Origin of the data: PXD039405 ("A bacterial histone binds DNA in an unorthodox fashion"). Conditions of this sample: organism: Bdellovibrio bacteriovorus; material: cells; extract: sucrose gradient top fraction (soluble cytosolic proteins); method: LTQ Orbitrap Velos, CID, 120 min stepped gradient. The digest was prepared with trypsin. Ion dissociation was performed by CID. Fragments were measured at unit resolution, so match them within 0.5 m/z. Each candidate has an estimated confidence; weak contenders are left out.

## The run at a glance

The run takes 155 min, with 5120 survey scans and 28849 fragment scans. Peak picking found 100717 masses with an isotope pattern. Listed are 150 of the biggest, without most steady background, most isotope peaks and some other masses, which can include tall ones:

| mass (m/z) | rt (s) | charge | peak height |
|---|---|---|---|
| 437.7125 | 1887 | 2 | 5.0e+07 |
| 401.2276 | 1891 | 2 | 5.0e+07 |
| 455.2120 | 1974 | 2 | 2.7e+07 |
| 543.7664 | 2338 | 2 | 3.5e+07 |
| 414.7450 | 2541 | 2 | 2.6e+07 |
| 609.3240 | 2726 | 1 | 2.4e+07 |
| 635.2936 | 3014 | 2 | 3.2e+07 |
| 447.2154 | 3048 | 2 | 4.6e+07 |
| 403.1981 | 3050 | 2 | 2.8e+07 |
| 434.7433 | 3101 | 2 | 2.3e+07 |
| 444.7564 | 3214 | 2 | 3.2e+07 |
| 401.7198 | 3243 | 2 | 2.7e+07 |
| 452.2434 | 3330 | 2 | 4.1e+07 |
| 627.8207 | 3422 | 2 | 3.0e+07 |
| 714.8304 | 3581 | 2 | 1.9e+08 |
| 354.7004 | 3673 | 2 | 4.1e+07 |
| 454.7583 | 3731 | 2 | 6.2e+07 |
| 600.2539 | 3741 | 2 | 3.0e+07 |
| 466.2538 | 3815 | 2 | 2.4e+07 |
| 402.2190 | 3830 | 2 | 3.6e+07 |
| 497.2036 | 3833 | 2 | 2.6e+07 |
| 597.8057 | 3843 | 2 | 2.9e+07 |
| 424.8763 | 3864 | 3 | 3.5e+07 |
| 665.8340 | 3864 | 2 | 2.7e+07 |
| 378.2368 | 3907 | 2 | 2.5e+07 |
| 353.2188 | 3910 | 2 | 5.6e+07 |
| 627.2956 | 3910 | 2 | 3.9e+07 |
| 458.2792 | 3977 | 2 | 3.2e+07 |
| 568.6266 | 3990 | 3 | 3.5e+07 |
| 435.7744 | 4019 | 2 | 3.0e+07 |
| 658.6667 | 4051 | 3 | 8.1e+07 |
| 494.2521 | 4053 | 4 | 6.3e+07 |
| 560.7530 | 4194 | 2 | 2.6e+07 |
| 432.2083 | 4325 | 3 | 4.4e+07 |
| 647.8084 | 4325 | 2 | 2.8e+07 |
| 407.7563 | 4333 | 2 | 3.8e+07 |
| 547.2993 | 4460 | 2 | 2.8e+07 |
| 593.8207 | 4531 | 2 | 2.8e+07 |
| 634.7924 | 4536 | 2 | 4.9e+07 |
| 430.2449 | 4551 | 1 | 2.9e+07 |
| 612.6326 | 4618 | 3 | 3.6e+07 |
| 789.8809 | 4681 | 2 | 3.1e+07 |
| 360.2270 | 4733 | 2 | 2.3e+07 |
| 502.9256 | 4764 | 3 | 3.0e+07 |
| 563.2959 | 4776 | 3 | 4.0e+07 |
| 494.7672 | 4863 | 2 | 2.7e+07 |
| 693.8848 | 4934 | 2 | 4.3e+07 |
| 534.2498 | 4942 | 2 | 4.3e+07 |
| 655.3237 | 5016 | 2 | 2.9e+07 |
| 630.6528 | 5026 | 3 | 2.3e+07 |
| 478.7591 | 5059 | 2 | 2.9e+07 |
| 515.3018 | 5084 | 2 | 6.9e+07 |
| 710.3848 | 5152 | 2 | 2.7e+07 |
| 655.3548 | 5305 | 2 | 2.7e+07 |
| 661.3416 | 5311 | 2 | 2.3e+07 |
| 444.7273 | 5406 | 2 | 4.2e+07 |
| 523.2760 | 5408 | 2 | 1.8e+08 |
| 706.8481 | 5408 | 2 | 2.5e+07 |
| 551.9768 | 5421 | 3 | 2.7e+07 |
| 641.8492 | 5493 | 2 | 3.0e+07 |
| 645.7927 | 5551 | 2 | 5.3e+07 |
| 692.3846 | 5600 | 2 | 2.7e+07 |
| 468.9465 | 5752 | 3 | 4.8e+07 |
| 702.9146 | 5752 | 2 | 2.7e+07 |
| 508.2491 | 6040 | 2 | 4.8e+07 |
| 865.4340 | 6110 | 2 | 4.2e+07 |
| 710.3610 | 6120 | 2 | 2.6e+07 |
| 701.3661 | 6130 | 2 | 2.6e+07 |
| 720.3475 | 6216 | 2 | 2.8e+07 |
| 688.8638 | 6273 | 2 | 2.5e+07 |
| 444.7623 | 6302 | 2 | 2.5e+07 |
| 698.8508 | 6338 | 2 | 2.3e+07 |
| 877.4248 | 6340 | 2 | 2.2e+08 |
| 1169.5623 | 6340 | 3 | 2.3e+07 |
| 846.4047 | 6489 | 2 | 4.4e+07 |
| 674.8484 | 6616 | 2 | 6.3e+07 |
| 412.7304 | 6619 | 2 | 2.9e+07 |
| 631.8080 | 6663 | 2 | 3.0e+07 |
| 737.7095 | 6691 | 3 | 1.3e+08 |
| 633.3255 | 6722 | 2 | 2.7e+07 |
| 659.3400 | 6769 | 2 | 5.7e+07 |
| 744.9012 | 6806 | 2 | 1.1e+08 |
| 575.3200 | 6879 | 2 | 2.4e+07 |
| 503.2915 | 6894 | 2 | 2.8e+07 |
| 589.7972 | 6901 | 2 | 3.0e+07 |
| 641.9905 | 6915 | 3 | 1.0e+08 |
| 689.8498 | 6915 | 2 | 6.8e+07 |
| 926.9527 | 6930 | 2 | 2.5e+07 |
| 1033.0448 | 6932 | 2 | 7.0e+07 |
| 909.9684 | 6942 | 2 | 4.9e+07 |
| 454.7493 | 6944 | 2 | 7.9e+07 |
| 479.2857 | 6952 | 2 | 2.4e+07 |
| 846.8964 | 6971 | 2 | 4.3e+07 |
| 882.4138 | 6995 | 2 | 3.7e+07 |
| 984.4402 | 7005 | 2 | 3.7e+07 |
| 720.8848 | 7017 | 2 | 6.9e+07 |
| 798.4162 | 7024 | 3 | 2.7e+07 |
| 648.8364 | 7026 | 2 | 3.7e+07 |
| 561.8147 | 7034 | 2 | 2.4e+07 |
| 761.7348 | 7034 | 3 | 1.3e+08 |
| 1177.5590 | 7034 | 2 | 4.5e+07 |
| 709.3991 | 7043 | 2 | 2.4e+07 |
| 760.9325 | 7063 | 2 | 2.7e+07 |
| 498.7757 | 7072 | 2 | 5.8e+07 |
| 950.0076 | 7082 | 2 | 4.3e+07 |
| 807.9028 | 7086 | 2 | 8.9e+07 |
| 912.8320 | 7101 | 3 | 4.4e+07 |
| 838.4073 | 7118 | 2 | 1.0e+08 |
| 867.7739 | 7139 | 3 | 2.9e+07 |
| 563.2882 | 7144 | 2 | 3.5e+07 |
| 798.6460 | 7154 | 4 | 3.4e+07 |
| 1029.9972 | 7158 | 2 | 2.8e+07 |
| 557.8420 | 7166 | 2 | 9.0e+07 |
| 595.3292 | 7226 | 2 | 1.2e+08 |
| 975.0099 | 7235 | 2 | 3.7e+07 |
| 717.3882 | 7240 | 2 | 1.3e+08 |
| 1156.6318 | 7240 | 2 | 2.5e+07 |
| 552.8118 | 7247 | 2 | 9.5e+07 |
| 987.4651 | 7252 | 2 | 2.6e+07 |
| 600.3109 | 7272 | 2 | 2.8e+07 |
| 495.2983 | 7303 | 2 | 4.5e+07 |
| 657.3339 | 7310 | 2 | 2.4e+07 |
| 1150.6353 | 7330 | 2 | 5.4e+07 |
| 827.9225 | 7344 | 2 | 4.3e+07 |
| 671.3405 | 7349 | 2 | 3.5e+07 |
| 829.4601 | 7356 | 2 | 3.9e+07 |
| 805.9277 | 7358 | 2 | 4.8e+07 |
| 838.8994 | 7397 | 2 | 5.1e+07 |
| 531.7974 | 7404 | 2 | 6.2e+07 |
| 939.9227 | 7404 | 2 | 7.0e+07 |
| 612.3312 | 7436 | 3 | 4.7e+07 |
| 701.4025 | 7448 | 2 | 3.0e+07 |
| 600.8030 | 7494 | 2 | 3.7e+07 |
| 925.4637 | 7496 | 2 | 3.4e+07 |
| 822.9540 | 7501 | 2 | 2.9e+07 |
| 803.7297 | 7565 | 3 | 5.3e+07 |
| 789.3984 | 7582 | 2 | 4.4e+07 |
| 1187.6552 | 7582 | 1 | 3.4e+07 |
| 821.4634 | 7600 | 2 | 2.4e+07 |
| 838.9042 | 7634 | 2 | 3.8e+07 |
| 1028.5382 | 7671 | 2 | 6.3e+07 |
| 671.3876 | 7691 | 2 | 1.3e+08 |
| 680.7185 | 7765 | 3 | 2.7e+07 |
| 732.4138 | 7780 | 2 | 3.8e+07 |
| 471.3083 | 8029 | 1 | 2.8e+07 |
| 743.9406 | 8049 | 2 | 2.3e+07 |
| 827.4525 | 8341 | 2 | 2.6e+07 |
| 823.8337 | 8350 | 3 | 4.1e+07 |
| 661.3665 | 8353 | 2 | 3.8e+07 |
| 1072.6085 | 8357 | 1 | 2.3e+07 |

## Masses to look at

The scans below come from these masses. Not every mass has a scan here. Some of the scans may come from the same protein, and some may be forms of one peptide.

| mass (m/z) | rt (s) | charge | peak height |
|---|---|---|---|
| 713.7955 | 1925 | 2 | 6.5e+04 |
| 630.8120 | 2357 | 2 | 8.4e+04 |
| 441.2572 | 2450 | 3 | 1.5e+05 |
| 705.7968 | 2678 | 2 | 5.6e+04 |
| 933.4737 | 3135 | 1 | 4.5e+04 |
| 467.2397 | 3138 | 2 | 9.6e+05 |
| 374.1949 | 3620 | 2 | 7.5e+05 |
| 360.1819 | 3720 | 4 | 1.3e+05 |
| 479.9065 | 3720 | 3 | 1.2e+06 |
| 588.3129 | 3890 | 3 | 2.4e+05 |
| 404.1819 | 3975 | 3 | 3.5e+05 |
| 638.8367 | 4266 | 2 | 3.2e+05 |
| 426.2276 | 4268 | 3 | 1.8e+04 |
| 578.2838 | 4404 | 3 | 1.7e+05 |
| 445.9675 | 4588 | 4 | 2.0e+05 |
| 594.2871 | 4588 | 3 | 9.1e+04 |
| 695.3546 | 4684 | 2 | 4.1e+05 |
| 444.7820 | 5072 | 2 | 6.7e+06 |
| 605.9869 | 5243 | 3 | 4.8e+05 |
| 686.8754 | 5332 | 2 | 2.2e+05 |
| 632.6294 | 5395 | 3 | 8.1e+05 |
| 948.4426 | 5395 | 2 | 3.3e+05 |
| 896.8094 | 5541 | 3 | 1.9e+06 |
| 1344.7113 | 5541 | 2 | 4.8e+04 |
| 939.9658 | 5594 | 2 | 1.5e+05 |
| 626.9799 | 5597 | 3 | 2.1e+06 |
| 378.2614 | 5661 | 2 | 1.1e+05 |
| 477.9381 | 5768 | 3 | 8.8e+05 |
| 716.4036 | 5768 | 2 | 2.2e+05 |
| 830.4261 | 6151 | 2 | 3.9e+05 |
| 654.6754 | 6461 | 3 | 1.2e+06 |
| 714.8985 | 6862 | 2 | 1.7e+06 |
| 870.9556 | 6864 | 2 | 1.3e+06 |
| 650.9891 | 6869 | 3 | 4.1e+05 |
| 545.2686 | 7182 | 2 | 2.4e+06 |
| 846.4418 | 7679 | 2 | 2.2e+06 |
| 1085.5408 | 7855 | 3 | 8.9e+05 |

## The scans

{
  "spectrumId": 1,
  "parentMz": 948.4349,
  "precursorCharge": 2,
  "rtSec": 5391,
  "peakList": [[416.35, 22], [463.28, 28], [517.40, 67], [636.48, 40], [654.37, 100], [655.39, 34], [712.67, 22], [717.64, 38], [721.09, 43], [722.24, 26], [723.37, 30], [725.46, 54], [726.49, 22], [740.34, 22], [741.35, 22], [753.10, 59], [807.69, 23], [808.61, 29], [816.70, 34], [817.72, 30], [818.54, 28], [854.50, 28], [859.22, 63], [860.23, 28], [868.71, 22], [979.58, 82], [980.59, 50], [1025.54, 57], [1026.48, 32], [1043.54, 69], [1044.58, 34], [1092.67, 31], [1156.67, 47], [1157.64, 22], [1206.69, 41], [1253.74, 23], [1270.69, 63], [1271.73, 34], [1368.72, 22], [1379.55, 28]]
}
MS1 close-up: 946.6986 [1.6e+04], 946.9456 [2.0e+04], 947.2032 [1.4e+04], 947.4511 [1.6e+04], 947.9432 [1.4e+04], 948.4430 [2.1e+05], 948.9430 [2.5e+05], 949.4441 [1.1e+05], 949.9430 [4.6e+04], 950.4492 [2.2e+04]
Peptide call: DFEAYNLM(+15.99)GNAHTLQR - firm
Source protein: Probable O-linked GlcNAc transferase (Bd3840, Q6MGT2)
Fragment matches: y3 (416.35); b4 (463.28); y4 (517.40); y5 (654.37); y5 isotope (655.39); y12++ (717.64); b6-NH3 (723.37); y6 (725.46); y6 isotope (726.49); b6 (740.34); y13++ (753.10); y14-H2O++ (808.61); y9 (1043.54); y9 isotope (1044.58); y10 (1156.67); y10 isotope (1157.64); y11-NH3 (1253.74); y11 (1270.69); y11 isotope (1271.73); b12 (1379.55)

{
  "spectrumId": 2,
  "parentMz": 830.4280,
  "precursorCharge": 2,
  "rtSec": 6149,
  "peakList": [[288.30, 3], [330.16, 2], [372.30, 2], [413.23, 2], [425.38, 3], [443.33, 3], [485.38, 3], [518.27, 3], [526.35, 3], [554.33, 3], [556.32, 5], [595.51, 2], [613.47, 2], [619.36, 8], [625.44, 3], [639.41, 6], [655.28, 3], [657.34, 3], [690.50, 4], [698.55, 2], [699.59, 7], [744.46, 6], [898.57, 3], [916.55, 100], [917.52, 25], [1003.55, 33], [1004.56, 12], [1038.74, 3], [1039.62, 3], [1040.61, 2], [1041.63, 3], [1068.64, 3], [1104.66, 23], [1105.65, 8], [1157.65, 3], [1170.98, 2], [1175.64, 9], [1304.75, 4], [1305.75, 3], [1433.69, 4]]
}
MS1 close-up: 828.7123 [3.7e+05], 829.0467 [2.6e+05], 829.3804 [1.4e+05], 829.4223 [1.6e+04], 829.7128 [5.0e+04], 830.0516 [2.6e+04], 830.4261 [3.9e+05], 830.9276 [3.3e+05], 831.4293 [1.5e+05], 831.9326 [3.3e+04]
Peptide call: IIEEATSPSLTDDLR - firm
Source protein: Pyruvate carboxylase (Bd3578, Q6MHG7)
Fragment matches: y2 (288.30); b4 (485.38); y4 (518.27); b5 (556.32); y5 (619.36); b6-H2O (639.41); b6 (657.34); b7 (744.46); y8-H2O (898.57); y8 (916.55); y8 isotope (917.52); y9 (1003.55); y9 isotope (1004.56); b10 (1041.63); y10 (1104.66); y10 isotope (1105.65); y11-H2O (1157.65); y11 (1175.64); y12 (1304.75); y12 isotope (1305.75); y13 (1433.69)

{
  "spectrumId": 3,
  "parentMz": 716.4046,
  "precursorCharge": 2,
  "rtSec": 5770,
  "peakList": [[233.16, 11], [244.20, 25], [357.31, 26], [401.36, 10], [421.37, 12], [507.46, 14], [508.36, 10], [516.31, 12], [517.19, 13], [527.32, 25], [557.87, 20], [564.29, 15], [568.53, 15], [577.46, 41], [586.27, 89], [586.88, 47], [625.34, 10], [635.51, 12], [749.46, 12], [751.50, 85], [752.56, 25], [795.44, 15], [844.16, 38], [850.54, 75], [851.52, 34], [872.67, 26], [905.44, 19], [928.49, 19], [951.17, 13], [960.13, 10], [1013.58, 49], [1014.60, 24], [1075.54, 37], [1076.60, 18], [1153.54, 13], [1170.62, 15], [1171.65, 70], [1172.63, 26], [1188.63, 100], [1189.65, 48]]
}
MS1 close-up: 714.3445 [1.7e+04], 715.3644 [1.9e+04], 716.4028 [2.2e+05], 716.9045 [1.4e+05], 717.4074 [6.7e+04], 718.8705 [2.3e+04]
Peptide call: FLGTYVSHGILPK - firm
Source protein: Pyruvate, phosphate dikinase (ppdK, Q6MNT6)
Fragment matches: a2 (233.16); y2 (244.20); y3 (357.31); b4-H2O (401.36); y9++ (507.46); y5 (527.32); y10++ (557.87); b5-H2O (564.29); y11-H2O++ (577.46); y11++ (586.27); y7 (751.50); y7 isotope (752.56); y8 (850.54); y8 isotope (851.52); b8 (905.44); y9 (1013.58); y9 isotope (1014.60); b10 (1075.54); b10 isotope (1076.60); y11-H2O (1153.54); b11-H2O (1170.62); y11 (1171.65); y11 isotope (1172.63); b11 (1188.63); b11 isotope (1189.65)

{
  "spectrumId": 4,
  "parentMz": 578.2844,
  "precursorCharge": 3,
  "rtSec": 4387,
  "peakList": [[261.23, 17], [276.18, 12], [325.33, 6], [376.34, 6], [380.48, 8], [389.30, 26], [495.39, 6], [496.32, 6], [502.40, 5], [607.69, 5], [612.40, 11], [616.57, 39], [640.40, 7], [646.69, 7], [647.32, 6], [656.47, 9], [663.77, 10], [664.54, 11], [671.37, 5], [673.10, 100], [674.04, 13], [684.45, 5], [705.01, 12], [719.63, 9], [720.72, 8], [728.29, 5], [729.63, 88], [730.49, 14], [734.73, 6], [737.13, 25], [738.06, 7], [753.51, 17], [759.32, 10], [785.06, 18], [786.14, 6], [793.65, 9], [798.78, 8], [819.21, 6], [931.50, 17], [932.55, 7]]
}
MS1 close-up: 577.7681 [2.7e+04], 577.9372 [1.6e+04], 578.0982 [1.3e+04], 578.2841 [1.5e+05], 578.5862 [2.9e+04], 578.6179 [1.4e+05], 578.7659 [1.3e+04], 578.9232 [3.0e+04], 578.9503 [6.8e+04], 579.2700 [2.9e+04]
Peptide call: M(+15.99)QILTAQGDFVHDNK - firm
Source protein: Pyruvate carboxylase (Bd3578, Q6MHG7)
Fragment matches: y2 (261.23); b2 (276.18); y3 (376.34); y6++ (380.48); b3 (389.30); y4-H2O (495.39); y4-NH3 (496.32); b4 (502.40); y5 (612.40); y11++ (616.57); b6-H2O (656.47); y12++ (673.10); y13++ (729.63); b13++ (737.13); y6 (759.32); y14++ (793.65); y8 (931.50); y8 isotope (932.55)

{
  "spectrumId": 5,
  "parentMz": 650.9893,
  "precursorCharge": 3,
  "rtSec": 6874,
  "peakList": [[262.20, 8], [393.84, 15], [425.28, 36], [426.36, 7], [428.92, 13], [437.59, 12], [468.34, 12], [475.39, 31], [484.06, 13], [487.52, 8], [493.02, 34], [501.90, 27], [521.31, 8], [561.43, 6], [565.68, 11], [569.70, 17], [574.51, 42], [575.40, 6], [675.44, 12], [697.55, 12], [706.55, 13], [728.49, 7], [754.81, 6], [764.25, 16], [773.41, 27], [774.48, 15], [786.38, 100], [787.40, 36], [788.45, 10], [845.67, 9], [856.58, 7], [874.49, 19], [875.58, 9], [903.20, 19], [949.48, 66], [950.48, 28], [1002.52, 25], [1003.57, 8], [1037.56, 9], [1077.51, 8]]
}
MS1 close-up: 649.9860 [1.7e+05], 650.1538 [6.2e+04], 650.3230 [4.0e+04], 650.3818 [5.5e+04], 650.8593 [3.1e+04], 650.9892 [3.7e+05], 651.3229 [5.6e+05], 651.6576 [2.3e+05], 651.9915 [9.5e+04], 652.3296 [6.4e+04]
Peptide call: KPLEFSATQYFVDYDK - firm
Source protein: Putative general secretion pathway protein I (Bd1589, Q6MMN7)
Fragment matches: y2 (262.20); y6++ (393.84); y3 (425.28); y3 isotope (426.36); b8-H2O++ (428.92); b8++ (437.59); b4 (468.34); y7++ (475.39); b9-H2O++ (493.02); b9++ (501.90); b10-H2O++ (574.51); b12-H2O++ (697.55); b12++ (706.55); b13-H2O++ (754.81); b13++ (764.25); b7 (773.41); b7 isotope (774.48); y6 (786.38); y6 isotope (787.40); b14++ (845.67); b8-H2O (856.58); b8 (874.49); b8 isotope (875.58); b15++ or y15-H2O++ (903.20); y7 (949.48); y7 isotope (950.48); b9 (1002.52); b9 isotope (1003.57); y8 (1077.51)

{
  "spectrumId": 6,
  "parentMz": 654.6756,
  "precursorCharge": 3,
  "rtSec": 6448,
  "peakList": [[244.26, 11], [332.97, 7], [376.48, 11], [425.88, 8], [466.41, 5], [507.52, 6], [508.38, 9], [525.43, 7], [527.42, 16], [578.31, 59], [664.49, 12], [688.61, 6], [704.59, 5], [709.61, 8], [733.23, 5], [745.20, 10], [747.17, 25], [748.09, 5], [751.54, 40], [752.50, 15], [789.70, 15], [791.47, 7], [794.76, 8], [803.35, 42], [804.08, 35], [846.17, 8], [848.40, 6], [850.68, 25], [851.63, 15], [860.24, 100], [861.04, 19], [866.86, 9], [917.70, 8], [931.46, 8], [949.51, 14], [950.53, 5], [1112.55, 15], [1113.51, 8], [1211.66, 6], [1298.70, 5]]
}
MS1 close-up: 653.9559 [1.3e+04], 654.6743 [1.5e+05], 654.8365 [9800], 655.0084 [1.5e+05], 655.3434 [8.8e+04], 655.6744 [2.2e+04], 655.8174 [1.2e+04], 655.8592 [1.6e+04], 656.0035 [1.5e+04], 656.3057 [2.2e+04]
Against scan 3, the neutral mass is about 530.21 Da heavier. Recurring here: scan 3's y2, y5, y7, y8 and y9++.
Peptide call: DDSGRFLGTYVSHGILPK - firm
Source protein: Pyruvate, phosphate dikinase (ppdK, Q6MNT6)
Fragment matches: y2 (244.26); y7++ (376.48); y8++ (425.88); b9-H2O++ (466.41); y9++ (507.52); y5 (527.42); y16+++ (578.31); y6 (664.49); b13-H2O++ (709.61); b14++ (747.17); y7 (751.54); y7 isotope (752.50); b7 (791.47); b15++ (803.35); b8 (848.40); y8 (850.68); y8 isotope (851.63); b16++ (860.24); y16++ (866.86); b9-H2O (931.46); b9 (949.51); b9 isotope (950.53); b10 (1112.55); b10 isotope (1113.51); b11 (1211.66); b12 (1298.70)

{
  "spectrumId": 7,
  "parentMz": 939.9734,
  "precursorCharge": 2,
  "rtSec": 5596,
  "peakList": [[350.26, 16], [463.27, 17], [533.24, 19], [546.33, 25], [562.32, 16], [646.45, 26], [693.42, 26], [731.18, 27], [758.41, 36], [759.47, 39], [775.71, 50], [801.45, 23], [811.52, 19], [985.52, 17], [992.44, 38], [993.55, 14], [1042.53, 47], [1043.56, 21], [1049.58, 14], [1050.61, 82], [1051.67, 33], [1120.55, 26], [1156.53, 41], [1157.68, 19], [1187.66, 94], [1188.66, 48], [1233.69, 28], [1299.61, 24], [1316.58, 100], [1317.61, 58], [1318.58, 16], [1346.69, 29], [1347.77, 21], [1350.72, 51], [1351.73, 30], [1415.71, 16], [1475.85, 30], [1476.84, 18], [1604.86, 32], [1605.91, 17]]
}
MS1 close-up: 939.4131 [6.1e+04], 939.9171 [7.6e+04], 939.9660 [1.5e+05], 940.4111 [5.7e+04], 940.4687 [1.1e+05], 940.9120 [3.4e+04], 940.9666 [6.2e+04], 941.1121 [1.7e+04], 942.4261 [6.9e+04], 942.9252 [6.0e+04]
Peptide call: SELAQYHYGALLEEQK - good
Source protein: Probable O-linked GlcNAc transferase (Bd3840, Q6MGT2)
Fragment matches: y4 (533.24); y5 (646.45); y6 (759.47); y13++ (775.71); a7 (801.45); b7-H2O (811.52); b8 (992.44); b8 isotope (993.55); b9 (1049.58); y9 (1050.61); y9 isotope (1051.67); b10 (1120.55); y10 (1187.66); y10 isotope (1188.66); b11 (1233.69); b12 (1346.69); b12 isotope (1347.77); y11 (1350.72); y11 isotope (1351.73); b13 (1475.85); b13 isotope (1476.84); b14 (1604.86); b14 isotope (1605.91)

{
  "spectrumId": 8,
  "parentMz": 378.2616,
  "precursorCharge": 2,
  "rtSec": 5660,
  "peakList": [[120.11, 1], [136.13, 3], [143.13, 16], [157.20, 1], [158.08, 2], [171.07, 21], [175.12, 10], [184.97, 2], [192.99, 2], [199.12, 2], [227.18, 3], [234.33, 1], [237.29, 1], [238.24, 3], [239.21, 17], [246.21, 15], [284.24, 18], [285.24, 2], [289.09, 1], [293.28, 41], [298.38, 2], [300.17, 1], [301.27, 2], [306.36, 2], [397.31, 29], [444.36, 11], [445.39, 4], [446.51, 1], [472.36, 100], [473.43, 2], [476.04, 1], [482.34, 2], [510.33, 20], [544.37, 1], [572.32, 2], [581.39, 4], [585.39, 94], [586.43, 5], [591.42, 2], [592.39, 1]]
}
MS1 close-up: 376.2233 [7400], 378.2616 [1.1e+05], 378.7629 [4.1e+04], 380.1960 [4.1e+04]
Peptide call: GLLILAR - firm
Source protein: Probable O-linked GlcNAc transferase (Bd3840, Q6MGT2)
Fragment matches: a2 (143.13); y1-NH3 (158.08); b2 (171.07); y1 (175.12); y2 (246.21); b3 (284.24); y5++ (293.28); b4 (397.31); y4 (472.36); y4 isotope (473.43); b5 (510.33); b6 (581.39); y5 (585.39); y5 isotope (586.43)

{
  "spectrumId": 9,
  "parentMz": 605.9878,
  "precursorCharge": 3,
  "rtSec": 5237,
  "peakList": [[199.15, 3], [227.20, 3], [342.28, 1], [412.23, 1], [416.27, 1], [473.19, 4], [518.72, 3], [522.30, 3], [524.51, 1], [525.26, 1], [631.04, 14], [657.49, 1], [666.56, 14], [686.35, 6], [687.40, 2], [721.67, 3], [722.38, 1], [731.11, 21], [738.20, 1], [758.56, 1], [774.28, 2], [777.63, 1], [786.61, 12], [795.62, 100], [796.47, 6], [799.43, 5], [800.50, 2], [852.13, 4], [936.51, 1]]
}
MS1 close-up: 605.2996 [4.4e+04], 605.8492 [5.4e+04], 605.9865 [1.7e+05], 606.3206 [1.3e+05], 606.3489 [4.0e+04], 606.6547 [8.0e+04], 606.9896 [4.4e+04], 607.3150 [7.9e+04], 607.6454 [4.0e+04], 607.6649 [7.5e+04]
Peptide call: IIEEATSPSLTDDLRR - good
Source protein: Pyruvate carboxylase (Bd3578, Q6MHG7)
Fragment matches: a2 (199.15); b2 (227.20); y11++ (631.04); y12++ (666.56); y13++ (731.11); y14-H2O++ (786.61); y14++ (795.62); y15++ (852.13)

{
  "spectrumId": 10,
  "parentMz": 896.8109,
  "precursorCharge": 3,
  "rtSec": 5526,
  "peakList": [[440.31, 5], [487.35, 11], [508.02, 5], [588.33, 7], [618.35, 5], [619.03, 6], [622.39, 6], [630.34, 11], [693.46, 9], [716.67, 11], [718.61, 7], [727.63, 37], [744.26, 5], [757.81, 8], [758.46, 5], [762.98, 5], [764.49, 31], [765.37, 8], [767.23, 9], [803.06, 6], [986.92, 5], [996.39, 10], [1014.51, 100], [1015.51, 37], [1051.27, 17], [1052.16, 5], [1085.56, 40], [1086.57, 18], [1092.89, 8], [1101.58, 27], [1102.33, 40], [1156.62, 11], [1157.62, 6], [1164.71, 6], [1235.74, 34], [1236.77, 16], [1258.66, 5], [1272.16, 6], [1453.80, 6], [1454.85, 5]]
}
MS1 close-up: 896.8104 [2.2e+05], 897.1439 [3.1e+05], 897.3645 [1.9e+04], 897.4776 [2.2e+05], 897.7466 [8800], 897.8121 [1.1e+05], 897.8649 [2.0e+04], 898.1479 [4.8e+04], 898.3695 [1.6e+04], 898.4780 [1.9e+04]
Peptide call: TAVTVPKPEAVAAPVTAAPAEETPDQK - good
Source protein: Probable O-linked GlcNAc transferase (Bd3840, Q6MGT2)
Fragment matches: y4 (487.35); y9++ (508.02); y5 (588.33); b13++ (618.35); b15++ (716.67); y14++ (727.63); y15++ (762.98); b16++ (767.23); y20++ or y9-H2O (996.39); y9 (1014.51); y9 isotope (1015.51); b22++ (1051.27); y10 (1085.56); y10 isotope (1086.57); b23++ (1101.58); y11 (1156.62); y11 isotope (1157.62); b12 (1164.71); b13 (1235.74); b13 isotope (1236.77); y25++ (1258.66); y14 (1453.80); y14 isotope (1454.85)

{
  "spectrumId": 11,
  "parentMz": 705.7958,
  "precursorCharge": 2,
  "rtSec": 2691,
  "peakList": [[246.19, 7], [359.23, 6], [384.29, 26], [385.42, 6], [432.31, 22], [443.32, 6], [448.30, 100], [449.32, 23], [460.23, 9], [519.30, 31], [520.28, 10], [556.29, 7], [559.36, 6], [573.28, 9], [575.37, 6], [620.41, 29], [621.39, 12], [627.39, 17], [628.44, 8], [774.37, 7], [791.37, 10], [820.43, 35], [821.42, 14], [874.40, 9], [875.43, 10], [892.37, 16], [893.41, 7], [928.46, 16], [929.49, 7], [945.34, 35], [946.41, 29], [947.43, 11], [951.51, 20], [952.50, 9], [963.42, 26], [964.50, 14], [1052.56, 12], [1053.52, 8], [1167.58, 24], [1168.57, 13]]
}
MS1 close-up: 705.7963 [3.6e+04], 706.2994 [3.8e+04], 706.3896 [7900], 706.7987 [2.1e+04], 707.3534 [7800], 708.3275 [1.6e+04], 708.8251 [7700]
Peptide call: NEDTMEATAPGM(+15.99)K - firm
Source protein: Uncharacterized protein (Bd0192, Q6MRA0)
Fragment matches: b3 (359.23); a4 (432.31); b4-NH3 (443.32); y4 (448.30); y4 isotope (449.32); b4 (460.23); y5 (519.30); y5 isotope (520.28); b5-H2O (573.28); y11-H2O++ (575.37); y6 (620.41); y6 isotope (621.39); b7-NH3 (774.37); b7 (791.37); y8 (820.43); y8 isotope (821.42); b8-H2O (874.40); b8-NH3 (875.43); b8 (892.37); b8 isotope (893.41); b9-H2O (945.34); y9 (951.51); y9 isotope (952.50); b9 (963.42); b9 isotope (964.50); y10 (1052.56); y10 isotope (1053.52); y11 (1167.58); y11 isotope (1168.57)

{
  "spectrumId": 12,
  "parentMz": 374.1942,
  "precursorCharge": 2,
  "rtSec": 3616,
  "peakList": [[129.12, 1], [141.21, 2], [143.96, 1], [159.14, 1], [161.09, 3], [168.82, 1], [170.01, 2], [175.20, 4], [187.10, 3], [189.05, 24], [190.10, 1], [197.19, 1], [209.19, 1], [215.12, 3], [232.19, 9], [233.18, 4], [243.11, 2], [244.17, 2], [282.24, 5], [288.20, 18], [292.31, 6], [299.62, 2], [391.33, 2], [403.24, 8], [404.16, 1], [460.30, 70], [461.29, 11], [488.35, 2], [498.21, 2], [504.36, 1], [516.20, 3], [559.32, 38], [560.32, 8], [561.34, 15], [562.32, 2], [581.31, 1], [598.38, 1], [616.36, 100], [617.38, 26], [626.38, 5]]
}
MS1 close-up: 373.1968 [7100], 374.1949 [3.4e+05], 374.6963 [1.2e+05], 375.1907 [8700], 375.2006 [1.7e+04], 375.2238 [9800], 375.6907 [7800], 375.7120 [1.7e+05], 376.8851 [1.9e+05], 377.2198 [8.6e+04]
Peptide call: MGVDLGR - firm
Source protein: Pyruvate, phosphate dikinase (ppdK, Q6MNT6)
Fragment matches: a2 (161.09); y1 (175.20); b2 (189.05); y2-NH3 (215.12); y2 (232.19); b3 (288.20); b4 (403.24); b4 isotope (404.16); y4 (460.30); y4 isotope (461.29); a5 (488.35); b5 (516.20); y5 (559.32); y5 isotope (560.32); y6 (616.36); y6 isotope (617.38)

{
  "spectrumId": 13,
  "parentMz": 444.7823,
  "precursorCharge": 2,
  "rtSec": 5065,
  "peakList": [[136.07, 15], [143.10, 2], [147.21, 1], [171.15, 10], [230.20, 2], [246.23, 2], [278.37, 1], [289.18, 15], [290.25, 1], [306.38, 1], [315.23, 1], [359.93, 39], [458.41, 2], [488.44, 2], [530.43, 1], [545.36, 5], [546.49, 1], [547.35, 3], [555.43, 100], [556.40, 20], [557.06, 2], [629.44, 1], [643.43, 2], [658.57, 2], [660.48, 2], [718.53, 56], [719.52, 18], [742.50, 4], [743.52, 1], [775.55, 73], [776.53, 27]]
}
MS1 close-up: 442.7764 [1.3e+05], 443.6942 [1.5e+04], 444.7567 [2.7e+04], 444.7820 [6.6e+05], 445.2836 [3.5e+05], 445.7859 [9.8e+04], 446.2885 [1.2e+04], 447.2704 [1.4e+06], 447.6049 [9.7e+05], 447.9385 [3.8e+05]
Peptide call: IGYPVIVK - firm
Source protein: Pyruvate carboxylase (Bd3578, Q6MHG7)
Fragment matches: immonium Y (136.07); b2 (171.15); y2 (246.23); y6++ (359.93); y5 (555.43); y5 isotope (556.40); b6 (643.43); y6 (718.53); y6 isotope (719.52); b7 (742.50); b7 isotope (743.52); y7 (775.55); y7 isotope (776.53)

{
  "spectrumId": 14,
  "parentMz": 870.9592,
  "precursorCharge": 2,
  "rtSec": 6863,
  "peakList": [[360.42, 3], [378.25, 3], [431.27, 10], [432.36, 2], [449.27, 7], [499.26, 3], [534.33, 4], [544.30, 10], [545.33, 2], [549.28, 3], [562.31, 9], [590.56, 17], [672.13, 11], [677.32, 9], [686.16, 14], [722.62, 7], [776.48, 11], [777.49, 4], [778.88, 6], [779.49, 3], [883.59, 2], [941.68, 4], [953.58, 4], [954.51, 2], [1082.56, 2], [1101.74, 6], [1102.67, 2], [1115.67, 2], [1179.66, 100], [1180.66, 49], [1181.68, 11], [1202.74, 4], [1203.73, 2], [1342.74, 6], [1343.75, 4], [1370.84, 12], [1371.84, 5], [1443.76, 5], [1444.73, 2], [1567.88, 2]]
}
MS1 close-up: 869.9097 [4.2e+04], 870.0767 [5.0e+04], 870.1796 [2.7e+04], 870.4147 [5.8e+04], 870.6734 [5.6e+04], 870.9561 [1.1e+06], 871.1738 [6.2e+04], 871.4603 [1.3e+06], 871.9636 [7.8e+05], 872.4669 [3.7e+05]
Peptide call: LAITYPEIYQM(+15.99)QVR - firm
Source protein: Pyruvate, phosphate dikinase (ppdK, Q6MNT6)
Fragment matches: a5 (534.33); b5-H2O (544.30); y4 (549.28); b5 (562.31); y9++ (590.56); y10++ (672.13); y5 (677.32); y11++ (722.62); y12++ (778.88); b8-H2O (883.59); y7 (953.58); y7 isotope (954.51); y8 (1082.56); y9 (1179.66); y9 isotope (1180.66); y10 (1342.74); y10 isotope (1343.75); y11 (1443.76); y11 isotope (1444.73)

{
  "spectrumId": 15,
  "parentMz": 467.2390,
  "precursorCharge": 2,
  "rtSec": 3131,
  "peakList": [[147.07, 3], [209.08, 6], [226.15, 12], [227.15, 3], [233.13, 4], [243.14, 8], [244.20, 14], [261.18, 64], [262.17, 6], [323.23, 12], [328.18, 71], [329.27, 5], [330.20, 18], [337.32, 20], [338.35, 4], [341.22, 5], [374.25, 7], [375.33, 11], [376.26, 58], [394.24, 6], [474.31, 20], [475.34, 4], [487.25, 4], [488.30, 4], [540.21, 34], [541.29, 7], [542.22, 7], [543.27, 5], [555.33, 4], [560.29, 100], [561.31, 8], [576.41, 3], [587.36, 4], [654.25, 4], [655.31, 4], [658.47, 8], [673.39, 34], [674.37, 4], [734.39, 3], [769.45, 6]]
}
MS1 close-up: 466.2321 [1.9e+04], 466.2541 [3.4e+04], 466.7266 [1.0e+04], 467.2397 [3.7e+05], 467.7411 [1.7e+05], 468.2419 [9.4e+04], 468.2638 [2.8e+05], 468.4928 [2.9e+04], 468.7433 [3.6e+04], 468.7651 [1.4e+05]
Peptide call: EMIIADNK - firm
Source protein: Pyruvate, phosphate dikinase (ppdK, Q6MNT6)
Fragment matches: y1 (147.07); a2 (233.13); b2-H2O (243.14); y2-NH3 (244.20); y2 or b2 (261.18); y6++ (337.32); b3 (374.25); y3 (376.26); b4 (487.25); y5 (560.29); y5 isotope (561.31); y6 or b6 (673.39); b7-H2O (769.45)

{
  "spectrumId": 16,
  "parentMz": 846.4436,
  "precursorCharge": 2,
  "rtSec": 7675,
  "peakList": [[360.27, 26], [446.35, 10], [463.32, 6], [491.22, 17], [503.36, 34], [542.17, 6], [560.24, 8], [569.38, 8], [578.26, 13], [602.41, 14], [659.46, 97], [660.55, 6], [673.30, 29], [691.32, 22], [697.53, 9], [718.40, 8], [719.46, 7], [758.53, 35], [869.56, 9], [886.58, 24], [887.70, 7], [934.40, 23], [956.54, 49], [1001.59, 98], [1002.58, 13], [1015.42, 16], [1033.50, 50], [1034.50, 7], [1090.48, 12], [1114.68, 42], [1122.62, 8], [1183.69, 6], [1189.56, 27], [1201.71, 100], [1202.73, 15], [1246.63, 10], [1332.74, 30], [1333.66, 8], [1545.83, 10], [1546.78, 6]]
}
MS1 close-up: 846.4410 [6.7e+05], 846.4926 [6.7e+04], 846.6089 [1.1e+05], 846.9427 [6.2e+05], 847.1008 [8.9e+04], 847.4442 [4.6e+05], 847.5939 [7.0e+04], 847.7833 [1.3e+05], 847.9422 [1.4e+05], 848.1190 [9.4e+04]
Peptide call: DPFMSIDQVGVGSLVK - firm
Source protein: Pyruvate, phosphate dikinase (ppdK, Q6MNT6)
Fragment matches: b3 (360.27); y4 (446.35); a4 (463.32); b4 (491.22); y5 (503.36); b5-H2O (560.24); b5 (578.26); y6 (602.41); y7 (659.46); y7 isotope (660.55); b6-H2O (673.30); b6 (691.32); y8 (758.53); y9-NH3 (869.56); y9 (886.58); y9 isotope (887.70); b8 (934.40); y10 (1001.59); y10 isotope (1002.58); b9-H2O (1015.42); b9 (1033.50); b9 isotope (1034.50); b10 (1090.48); y11 (1114.68); y12-H2O (1183.69); b11 (1189.56); y12 (1201.71); y12 isotope (1202.73); b12 (1246.63); y13 (1332.74); b13 (1333.66); b15 (1545.83); b15 isotope (1546.78)

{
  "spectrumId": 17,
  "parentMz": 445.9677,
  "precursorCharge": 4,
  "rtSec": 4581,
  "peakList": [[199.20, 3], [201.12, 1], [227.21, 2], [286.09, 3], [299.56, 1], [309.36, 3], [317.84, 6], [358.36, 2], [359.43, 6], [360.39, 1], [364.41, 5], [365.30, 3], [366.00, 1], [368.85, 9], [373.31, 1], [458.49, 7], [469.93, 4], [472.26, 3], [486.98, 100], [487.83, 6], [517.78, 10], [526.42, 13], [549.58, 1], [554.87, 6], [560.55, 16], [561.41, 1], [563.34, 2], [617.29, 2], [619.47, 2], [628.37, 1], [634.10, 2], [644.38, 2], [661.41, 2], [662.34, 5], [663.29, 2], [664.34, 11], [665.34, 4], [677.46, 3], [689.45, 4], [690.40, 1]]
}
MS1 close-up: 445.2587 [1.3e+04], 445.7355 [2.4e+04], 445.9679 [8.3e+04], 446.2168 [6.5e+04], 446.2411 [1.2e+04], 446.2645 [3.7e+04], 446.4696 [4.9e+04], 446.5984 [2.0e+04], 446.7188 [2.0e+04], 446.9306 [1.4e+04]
Peptide call: TEHM(+15.99)FFGADRIDAVR - firm
Source protein: Pyruvate, phosphate dikinase (ppdK, Q6MNT6)
Fragment matches: y8++ (458.49); y9++ (486.98); y13+++ or b9-H2O++ (517.78); b9++ (526.42); y10++ (560.55); b11++ (661.41); b5 (662.34); b5 isotope (663.29)

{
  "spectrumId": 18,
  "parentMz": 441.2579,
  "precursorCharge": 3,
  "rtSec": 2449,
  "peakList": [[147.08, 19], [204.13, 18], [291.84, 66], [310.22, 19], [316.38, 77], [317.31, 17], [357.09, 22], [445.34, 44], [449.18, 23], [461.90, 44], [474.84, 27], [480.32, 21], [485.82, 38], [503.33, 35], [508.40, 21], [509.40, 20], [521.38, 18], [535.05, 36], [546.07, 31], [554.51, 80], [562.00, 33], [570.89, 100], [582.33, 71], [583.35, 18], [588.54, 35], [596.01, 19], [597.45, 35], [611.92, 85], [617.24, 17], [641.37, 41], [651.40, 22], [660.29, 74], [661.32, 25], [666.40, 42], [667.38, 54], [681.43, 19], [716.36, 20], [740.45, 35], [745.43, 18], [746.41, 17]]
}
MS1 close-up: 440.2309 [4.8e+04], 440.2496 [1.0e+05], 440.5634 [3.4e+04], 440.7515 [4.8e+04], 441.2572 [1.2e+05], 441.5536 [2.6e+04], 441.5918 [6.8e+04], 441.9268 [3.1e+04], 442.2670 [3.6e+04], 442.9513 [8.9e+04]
Peptide call: unknown

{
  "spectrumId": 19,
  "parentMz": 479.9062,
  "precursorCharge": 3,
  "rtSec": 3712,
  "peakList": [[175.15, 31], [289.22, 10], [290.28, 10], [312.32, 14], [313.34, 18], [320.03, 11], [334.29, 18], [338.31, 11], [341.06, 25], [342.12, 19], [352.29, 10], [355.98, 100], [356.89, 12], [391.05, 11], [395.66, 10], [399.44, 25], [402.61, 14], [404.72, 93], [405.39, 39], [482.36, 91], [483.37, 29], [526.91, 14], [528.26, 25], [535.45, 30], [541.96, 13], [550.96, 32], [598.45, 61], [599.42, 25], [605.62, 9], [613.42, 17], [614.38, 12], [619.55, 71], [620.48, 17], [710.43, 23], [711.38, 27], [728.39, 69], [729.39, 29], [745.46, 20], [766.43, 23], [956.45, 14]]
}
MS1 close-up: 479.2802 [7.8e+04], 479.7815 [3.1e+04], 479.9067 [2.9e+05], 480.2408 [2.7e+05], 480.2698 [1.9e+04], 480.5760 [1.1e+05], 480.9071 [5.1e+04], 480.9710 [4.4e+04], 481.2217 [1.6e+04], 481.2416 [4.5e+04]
Peptide call: SLHEFNPMLGHR - firm
Source protein: Pyruvate, phosphate dikinase (ppdK, Q6MNT6)
Fragment matches: y1 (175.15); y2 (312.32); b3 (338.31); y6++ (355.98); y4 (482.36); y4 isotope (483.37); b9++ (535.45); y9-H2O++ (541.96); y9++ (550.96); y5 (613.42); y10++ (619.55); y6 (710.43); b6-NH3 (711.38); b6 (728.39); b6 isotope (729.39); b8 (956.45)

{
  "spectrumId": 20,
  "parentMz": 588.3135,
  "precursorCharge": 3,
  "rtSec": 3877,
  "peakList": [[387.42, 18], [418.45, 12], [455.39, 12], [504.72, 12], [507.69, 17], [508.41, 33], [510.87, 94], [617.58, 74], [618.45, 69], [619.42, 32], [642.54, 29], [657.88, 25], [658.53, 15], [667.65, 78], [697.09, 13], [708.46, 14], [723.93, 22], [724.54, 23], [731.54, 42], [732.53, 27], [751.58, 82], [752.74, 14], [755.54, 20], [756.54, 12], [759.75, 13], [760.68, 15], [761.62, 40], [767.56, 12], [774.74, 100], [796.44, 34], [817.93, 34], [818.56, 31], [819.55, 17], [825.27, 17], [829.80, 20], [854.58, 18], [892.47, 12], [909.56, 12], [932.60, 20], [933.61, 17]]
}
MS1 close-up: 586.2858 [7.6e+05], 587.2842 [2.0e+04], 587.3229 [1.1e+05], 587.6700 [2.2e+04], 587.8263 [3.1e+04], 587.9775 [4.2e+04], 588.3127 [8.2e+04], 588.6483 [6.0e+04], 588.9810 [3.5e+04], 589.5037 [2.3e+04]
Peptide call: no confident match

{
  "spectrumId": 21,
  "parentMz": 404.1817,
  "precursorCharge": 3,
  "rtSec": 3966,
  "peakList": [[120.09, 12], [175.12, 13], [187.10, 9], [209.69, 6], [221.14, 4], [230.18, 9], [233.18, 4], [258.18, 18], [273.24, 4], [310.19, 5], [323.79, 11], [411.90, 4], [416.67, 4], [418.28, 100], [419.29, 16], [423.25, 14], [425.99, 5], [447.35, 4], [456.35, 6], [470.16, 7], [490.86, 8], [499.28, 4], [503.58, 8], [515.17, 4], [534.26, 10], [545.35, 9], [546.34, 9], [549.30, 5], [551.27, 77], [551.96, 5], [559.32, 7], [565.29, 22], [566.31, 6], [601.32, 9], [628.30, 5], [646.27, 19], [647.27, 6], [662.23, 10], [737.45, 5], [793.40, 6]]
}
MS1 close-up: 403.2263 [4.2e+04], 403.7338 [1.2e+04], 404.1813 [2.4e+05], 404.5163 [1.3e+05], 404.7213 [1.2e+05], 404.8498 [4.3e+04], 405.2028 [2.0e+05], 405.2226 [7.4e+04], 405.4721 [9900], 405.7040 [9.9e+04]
Peptide call: TEHMFFGADR - firm
Source protein: Pyruvate, phosphate dikinase (ppdK, Q6MNT6)
Fragment matches: immonium F (120.09); y1 (175.12); y4++ (209.69); b5++ (323.79); b7-H2O++ (416.67); y4 (418.28); y4 isotope (419.29); y8++ (490.86); b4 (499.28); y5 (565.29); y5 isotope (566.31); b5-H2O (628.30); b5 (646.27); b5 isotope (647.27); b6 (793.40)

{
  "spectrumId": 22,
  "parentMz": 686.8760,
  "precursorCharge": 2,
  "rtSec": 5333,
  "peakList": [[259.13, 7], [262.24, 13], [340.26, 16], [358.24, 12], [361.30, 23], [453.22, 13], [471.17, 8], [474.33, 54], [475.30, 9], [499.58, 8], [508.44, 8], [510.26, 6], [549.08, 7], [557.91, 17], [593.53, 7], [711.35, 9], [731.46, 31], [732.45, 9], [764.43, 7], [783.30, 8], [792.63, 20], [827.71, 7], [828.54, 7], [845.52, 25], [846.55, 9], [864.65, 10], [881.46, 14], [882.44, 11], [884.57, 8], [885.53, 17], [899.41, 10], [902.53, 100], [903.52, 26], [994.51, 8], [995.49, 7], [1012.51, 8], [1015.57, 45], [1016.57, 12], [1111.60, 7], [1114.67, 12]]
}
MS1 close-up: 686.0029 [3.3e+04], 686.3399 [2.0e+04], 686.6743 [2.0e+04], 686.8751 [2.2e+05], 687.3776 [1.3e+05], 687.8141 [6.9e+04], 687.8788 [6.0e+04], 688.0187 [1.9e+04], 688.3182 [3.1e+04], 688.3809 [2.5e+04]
Peptide call: EEVLGNSAVIVSR - firm
Source protein: Uncharacterized protein (Bd0192, Q6MRA0)
Fragment matches: b2 (259.13); y2 (262.24); b3-H2O (340.26); b3 (358.24); y3 (361.30); b4-H2O (453.22); b4 (471.17); y4 (474.33); y4 isotope (475.30); y10++ (508.44); b5-H2O (510.26); y11-H2O++ (549.08); y11++ (557.91); b7-H2O (711.35); y7 (731.46); y7 isotope (732.45); b8-NH3 (783.30); y8-NH3 (828.54); y8 (845.52); y8 isotope (846.55); b9-H2O (881.46); y9-H2O (884.57); y9-NH3 (885.53); b9 (899.41); y9 (902.53); y9 isotope (903.52); b10-H2O (994.51); b10 (1012.51); y10 (1015.57); y10 isotope (1016.57); b11 (1111.60); y11 (1114.67)

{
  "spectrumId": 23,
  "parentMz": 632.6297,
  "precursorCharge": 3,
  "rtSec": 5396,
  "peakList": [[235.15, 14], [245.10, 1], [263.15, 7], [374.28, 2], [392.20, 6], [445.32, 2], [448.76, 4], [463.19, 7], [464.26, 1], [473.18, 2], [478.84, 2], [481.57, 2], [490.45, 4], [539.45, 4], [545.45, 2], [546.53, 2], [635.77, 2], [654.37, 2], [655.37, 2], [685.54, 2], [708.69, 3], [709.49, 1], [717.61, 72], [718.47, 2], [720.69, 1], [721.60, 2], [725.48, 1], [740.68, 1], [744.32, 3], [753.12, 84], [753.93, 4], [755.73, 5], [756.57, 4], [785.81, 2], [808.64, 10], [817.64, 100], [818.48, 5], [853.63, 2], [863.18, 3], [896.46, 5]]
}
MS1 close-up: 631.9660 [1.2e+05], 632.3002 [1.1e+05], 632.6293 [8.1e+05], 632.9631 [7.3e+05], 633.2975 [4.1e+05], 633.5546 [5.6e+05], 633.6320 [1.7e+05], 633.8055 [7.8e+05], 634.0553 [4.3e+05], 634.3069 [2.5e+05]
The same neutral mass as scan 1, at another charge and at about the same time. The peaks in common include scan 1's b4, y5, y12++ and y13++.
Peptide call: DFEAYNLM(+15.99)GNAHTLQR - firm
Source protein: Probable O-linked GlcNAc transferase (Bd3840, Q6MGT2)
Fragment matches: a2 (235.15); b2 (263.15); b3 (392.20); y8++ (448.76); b4 (463.19); b4 isotope (464.26); y5 (654.37); y12++ (717.61); y13++ (753.12); y14-H2O++ (808.64); y14++ (817.64); y8 (896.46)

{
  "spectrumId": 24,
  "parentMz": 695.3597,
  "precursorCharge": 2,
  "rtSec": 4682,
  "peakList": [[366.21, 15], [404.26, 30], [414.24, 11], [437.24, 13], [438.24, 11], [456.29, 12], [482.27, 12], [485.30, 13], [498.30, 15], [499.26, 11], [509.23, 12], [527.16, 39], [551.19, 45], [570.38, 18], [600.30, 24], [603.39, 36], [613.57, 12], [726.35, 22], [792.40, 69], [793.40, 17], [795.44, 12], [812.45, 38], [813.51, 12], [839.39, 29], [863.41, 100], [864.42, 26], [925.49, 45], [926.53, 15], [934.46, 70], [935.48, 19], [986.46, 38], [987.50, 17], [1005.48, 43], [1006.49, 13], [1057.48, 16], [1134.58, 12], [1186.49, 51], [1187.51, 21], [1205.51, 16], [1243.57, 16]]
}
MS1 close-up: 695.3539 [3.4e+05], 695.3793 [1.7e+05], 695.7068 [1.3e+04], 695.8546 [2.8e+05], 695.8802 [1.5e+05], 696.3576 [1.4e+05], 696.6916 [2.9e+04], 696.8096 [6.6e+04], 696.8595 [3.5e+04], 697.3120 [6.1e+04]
Peptide call: AIAEAAAQLM(+15.99)AEGK - firm
Source protein: Pyruvate, phosphate dikinase (ppdK, Q6MNT6)
Fragment matches: y4 (404.26); b5 (456.29); b6-H2O (509.23); b6 (527.16); y5 (551.19); y12++ (603.39); b8 (726.35); y7 (792.40); y7 isotope (793.40); b9 (839.39); y8 (863.41); y8 isotope (864.42); y9 (934.46); y9 isotope (935.48); b10 (986.46); y10 (1005.48); y10 isotope (1006.49); b11 (1057.48); y11 (1134.58); b12 (1186.49); y12 (1205.51); b13 (1243.57)

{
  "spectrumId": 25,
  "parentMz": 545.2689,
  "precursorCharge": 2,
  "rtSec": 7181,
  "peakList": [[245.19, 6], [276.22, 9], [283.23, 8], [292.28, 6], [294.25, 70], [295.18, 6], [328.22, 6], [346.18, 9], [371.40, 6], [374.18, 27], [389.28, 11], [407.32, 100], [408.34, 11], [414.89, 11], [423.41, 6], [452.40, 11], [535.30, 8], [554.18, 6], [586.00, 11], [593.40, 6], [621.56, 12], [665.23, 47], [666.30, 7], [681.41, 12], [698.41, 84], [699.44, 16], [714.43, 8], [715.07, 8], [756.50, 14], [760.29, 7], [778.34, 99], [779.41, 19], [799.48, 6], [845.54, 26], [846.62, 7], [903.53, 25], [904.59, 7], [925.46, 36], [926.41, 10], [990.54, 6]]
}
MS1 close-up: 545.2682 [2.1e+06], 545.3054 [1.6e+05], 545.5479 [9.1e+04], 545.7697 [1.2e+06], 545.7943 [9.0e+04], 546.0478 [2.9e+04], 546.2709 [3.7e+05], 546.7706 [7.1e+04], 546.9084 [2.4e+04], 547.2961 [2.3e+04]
Peptide call: EDFYQLFK - firm
Source protein: Pyruvate, phosphate dikinase (ppdK, Q6MNT6)
Fragment matches: b2 (245.19); y2-H2O (276.22); y2 (294.25); b3-H2O (374.18); y3-H2O (389.28); y3 (407.32); y3 isotope (408.34); y6++ (423.41); y4 (535.30); b5-H2O (665.23); y5-NH3 (681.41); y5 (698.41); y5 isotope (699.44); b6-H2O (778.34); y6 (845.54); y6 isotope (846.62); b7-H2O (925.46)

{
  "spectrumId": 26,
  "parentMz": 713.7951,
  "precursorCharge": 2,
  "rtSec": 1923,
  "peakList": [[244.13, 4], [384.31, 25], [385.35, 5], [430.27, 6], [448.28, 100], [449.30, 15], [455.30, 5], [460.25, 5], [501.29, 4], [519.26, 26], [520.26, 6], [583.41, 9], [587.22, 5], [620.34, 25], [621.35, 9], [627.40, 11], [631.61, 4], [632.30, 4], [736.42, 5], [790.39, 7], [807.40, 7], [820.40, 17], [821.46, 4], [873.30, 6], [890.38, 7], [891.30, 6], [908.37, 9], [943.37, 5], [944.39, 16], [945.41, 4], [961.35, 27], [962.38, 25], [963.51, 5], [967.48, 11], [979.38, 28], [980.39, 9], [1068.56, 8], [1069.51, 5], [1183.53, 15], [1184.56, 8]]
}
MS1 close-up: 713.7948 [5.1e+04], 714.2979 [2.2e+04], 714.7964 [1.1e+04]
Compared with scan 11, this peptide measures about 16.00 Da heavier. Recurring here: that scan's b4, y4, y5, y6 and y8. Shifted by that mass: that scan's b7 to 807.40, b8 to 908.37, b9 to 979.38, y9 to 967.48, y10 to 1068.56.
Peptide call: NEDTM(+15.99)EATAPGM(+15.99)K - firm
Source protein: Uncharacterized protein (Bd0192, Q6MRA0)
Fragment matches: b2 (244.13); y4-H2O (430.27); y4 (448.28); y4 isotope (449.30); b4 (460.25); y5-H2O (501.29); y5 (519.26); y5 isotope (520.26); y11-H2O++ (583.41); y6 (620.34); y6 isotope (621.35); b6 (736.42); b7-NH3 (790.39); b7 (807.40); y8 (820.40); y8 isotope (821.46); b8-H2O (890.38); b8 (908.37); b9-H2O (961.35); y9 (967.48); b9 (979.38); b9 isotope (980.39); y10 (1068.56); y10 isotope (1069.51); y11 (1183.53); y11 isotope (1184.56)

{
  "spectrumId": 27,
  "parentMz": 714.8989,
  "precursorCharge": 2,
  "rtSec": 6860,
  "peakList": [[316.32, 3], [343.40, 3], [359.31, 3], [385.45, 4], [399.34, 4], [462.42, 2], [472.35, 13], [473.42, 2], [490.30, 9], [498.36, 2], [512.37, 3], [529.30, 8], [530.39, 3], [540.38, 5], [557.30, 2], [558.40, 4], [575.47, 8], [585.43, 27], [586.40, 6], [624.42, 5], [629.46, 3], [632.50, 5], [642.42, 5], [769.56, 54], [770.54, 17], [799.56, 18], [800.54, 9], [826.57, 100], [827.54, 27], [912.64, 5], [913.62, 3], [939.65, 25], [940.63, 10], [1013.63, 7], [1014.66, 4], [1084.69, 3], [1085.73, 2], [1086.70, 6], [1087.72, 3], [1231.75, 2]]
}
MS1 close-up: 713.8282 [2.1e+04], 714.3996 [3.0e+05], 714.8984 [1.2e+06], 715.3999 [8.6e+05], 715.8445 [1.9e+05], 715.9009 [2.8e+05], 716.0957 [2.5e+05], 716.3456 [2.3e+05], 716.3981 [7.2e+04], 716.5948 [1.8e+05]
Peptide call: AGLTFIGPSPEAIR - good
Source protein: Pyruvate carboxylase (Bd3578, Q6MHG7)
Fragment matches: b4 (343.40); y3 (359.31); y7++ (385.45); a5 (462.42); b5-H2O (472.35); b5-H2O isotope (473.42); b5 (490.30); a6 (575.47); y5 or b6-H2O (585.43); a7 (632.50); b7-H2O (642.42); y7 (769.56); y7 isotope (770.54); y8 (826.57); y8 isotope (827.54); y9 (939.65); y9 isotope (940.63); y10 (1086.70); y10 isotope (1087.72)

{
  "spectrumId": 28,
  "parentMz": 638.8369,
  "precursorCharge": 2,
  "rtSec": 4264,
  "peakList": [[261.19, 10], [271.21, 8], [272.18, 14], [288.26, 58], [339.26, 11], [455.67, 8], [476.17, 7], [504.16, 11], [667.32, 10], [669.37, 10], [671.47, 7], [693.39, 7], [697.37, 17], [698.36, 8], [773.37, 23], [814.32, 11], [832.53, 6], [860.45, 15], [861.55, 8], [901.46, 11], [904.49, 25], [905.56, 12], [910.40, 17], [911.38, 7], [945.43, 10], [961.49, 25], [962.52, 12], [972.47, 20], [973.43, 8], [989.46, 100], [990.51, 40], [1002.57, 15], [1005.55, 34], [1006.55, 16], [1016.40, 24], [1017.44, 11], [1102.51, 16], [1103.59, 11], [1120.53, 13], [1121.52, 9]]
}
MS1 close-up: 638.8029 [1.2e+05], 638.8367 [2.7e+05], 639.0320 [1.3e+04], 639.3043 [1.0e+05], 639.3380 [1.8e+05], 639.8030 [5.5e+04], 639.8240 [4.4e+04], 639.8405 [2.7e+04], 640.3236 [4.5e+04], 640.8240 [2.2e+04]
Peptide call: RDTPNLYELR - firm
Source protein: Probable O-linked GlcNAc transferase (Bd3840, Q6MGT2)
Fragment matches: y2-NH3 (271.21); b2 (272.18); y2 (288.26); a6 (669.37); y5 (693.39); b6 (697.37); b6 isotope (698.36); a7 (832.53); b7 (860.45); b7 isotope (861.55); y7 (904.49); y7 isotope (905.56); a8 (961.49); b8-NH3 (972.47); b8-NH3 isotope (973.43); b8 (989.46); b8 isotope (990.51); y8 (1005.55); y8 isotope (1006.55); b9 (1102.51); b9 isotope (1103.59); y9 (1120.53); y9 isotope (1121.52)

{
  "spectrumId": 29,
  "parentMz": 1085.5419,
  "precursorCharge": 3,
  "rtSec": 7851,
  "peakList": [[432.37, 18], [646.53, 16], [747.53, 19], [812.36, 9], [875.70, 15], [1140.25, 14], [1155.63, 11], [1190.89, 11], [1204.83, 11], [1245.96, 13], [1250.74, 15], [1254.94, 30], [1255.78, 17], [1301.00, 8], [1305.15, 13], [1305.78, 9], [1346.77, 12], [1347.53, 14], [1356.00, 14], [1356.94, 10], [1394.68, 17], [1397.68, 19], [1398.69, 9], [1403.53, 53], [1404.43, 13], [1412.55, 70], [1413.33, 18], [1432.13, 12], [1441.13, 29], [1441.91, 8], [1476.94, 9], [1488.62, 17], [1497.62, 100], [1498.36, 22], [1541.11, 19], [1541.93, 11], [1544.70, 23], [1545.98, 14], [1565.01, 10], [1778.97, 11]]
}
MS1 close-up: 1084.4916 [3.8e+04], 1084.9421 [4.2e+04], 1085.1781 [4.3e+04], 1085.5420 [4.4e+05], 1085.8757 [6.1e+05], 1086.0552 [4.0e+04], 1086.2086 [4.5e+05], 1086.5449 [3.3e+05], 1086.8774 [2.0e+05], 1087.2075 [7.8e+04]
Peptide call: AAITADAIAEHADFFSFGTNDLTQTTLGLSR - firm
Source protein: Pyruvate, phosphate dikinase (ppdK, Q6MNT6)
Fragment matches: y4 (432.37); y6 (646.53); y7 (747.53); y15++ (812.36); y8 (875.70); b22++ (1140.25); y21-H2O++ (1155.63); b23++ (1190.89); y11 (1204.83); b13 (1250.74); b24++ (1254.94); b25++ (1305.15); b26-H2O++ (1346.77); b26++ (1356.00); b14 (1397.68); b14 isotope (1398.69); b27-H2O++ (1403.53); b27++ (1412.55); b28++ or y27-H2O++ (1441.13); y14 (1476.94); b29++ (1497.62); b30++ (1541.11); b15 (1544.70); b17 (1778.97)

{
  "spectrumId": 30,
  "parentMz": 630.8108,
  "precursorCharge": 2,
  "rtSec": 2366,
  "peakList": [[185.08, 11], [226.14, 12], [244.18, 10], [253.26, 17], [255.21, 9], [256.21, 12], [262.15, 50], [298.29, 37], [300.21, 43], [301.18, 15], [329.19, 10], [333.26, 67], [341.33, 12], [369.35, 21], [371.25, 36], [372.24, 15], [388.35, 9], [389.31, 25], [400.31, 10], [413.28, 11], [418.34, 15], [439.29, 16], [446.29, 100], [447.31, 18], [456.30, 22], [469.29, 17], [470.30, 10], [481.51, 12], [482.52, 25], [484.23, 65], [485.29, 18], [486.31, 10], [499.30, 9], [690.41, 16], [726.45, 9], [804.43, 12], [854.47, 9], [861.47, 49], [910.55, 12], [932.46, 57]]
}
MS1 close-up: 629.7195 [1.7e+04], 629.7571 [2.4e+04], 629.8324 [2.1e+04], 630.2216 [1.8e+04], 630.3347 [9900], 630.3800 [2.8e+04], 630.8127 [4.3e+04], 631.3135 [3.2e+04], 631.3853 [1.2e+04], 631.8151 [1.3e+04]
Peptide call: unknown

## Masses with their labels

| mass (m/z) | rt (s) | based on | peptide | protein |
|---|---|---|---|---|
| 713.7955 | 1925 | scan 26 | NEDTM(+15.99)EATAPGM(+15.99)K | Uncharacterized protein (Q6MRA0) |
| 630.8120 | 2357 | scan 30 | unknown | - |
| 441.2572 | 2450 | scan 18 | unknown | - |
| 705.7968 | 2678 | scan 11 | NEDTMEATAPGM(+15.99)K | Uncharacterized protein (Q6MRA0) |
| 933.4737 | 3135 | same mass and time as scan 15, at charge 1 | EMIIADNK | ppdK |
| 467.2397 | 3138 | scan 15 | EMIIADNK | ppdK |
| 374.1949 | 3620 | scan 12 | MGVDLGR | ppdK |
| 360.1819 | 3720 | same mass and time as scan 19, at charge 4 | SLHEFNPMLGHR | ppdK |
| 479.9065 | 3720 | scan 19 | SLHEFNPMLGHR | ppdK |
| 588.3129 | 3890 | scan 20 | unknown | - |
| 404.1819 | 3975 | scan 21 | TEHMFFGADR | ppdK |
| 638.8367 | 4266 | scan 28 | RDTPNLYELR | Probable O-linked GlcNAc transferase (Q6MGT2) |
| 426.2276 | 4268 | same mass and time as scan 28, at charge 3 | RDTPNLYELR | Probable O-linked GlcNAc transferase (Q6MGT2) |
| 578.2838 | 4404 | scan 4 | M(+15.99)QILTAQGDFVHDNK | Pyruvate carboxylase (Q6MHG7) |
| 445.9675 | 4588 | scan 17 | TEHM(+15.99)FFGADRIDAVR | ppdK |
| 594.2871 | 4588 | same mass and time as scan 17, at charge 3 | TEHM(+15.99)FFGADRIDAVR | ppdK |
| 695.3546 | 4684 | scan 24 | AIAEAAAQLM(+15.99)AEGK | ppdK |
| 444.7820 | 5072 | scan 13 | IGYPVIVK | Pyruvate carboxylase (Q6MHG7) |
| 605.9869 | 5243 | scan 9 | IIEEATSPSLTDDLRR | Pyruvate carboxylase (Q6MHG7) |
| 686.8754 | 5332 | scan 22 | EEVLGNSAVIVSR | Uncharacterized protein (Q6MRA0) |
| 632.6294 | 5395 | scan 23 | DFEAYNLM(+15.99)GNAHTLQR | Probable O-linked GlcNAc transferase (Q6MGT2) |
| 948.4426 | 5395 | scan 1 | DFEAYNLM(+15.99)GNAHTLQR | Probable O-linked GlcNAc transferase (Q6MGT2) |
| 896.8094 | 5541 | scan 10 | TAVTVPKPEAVAAPVTAAPAEETPDQK | Probable O-linked GlcNAc transferase (Q6MGT2) |
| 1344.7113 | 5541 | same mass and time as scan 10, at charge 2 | TAVTVPKPEAVAAPVTAAPAEETPDQK | Probable O-linked GlcNAc transferase (Q6MGT2) |
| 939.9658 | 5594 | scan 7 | SELAQYHYGALLEEQK | Probable O-linked GlcNAc transferase (Q6MGT2) |
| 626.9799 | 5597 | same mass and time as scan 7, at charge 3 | SELAQYHYGALLEEQK | Probable O-linked GlcNAc transferase (Q6MGT2) |
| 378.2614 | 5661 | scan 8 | GLLILAR | Probable O-linked GlcNAc transferase (Q6MGT2) |
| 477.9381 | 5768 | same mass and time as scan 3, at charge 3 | FLGTYVSHGILPK | ppdK |
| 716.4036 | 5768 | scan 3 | FLGTYVSHGILPK | ppdK |
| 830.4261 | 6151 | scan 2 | IIEEATSPSLTDDLR | Pyruvate carboxylase (Q6MHG7) |
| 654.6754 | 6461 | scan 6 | DDSGRFLGTYVSHGILPK | ppdK |
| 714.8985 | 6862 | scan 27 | AGLTFIGPSPEAIR | Pyruvate carboxylase (Q6MHG7) |
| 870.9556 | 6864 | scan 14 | LAITYPEIYQM(+15.99)QVR | ppdK |
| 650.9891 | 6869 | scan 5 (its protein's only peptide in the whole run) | KPLEFSATQYFVDYDK | Putative general secretion pathway protein I (Q6MMN7) (rests on one peptide) |
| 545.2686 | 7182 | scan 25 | EDFYQLFK | ppdK |
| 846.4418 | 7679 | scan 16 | DPFMSIDQVGVGSLVK | ppdK |
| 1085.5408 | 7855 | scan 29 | AAITADAIAEHADFFSFGTNDLTQTTLGLSR | ppdK |

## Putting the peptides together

- Scans 1, 7, 8, 10, 23 and 28: 5 peptides of Probable O-linked GlcNAc transferase (Bd3840, Q6MGT2). These scans cover residues 99-125, 174-180, 205-220, 253-262 and 343-358 of its 443 residues.
- Scans 2, 4, 9, 13 and 27: 5 peptides of Pyruvate carboxylase (Bd3578, Q6MHG7). These scans cover residues 100-113, 153-160, 240-255 and 312-326 of its 492 residues.
- Scans 3, 6, 12, 14, 15, 16, 17, 19, 21, 24, 25 and 29: 12 peptides of Pyruvate, phosphate dikinase (ppdK, Q6MNT6). These scans cover residues 589-611, 627-634, 681-692, 696-723 and 775-846 of its 903 residues.
- Scans 11, 22 and 26: 2 peptides of Uncharacterized protein (Bd0192, Q6MRA0). These scans cover residues 143-168 of its 185 residues.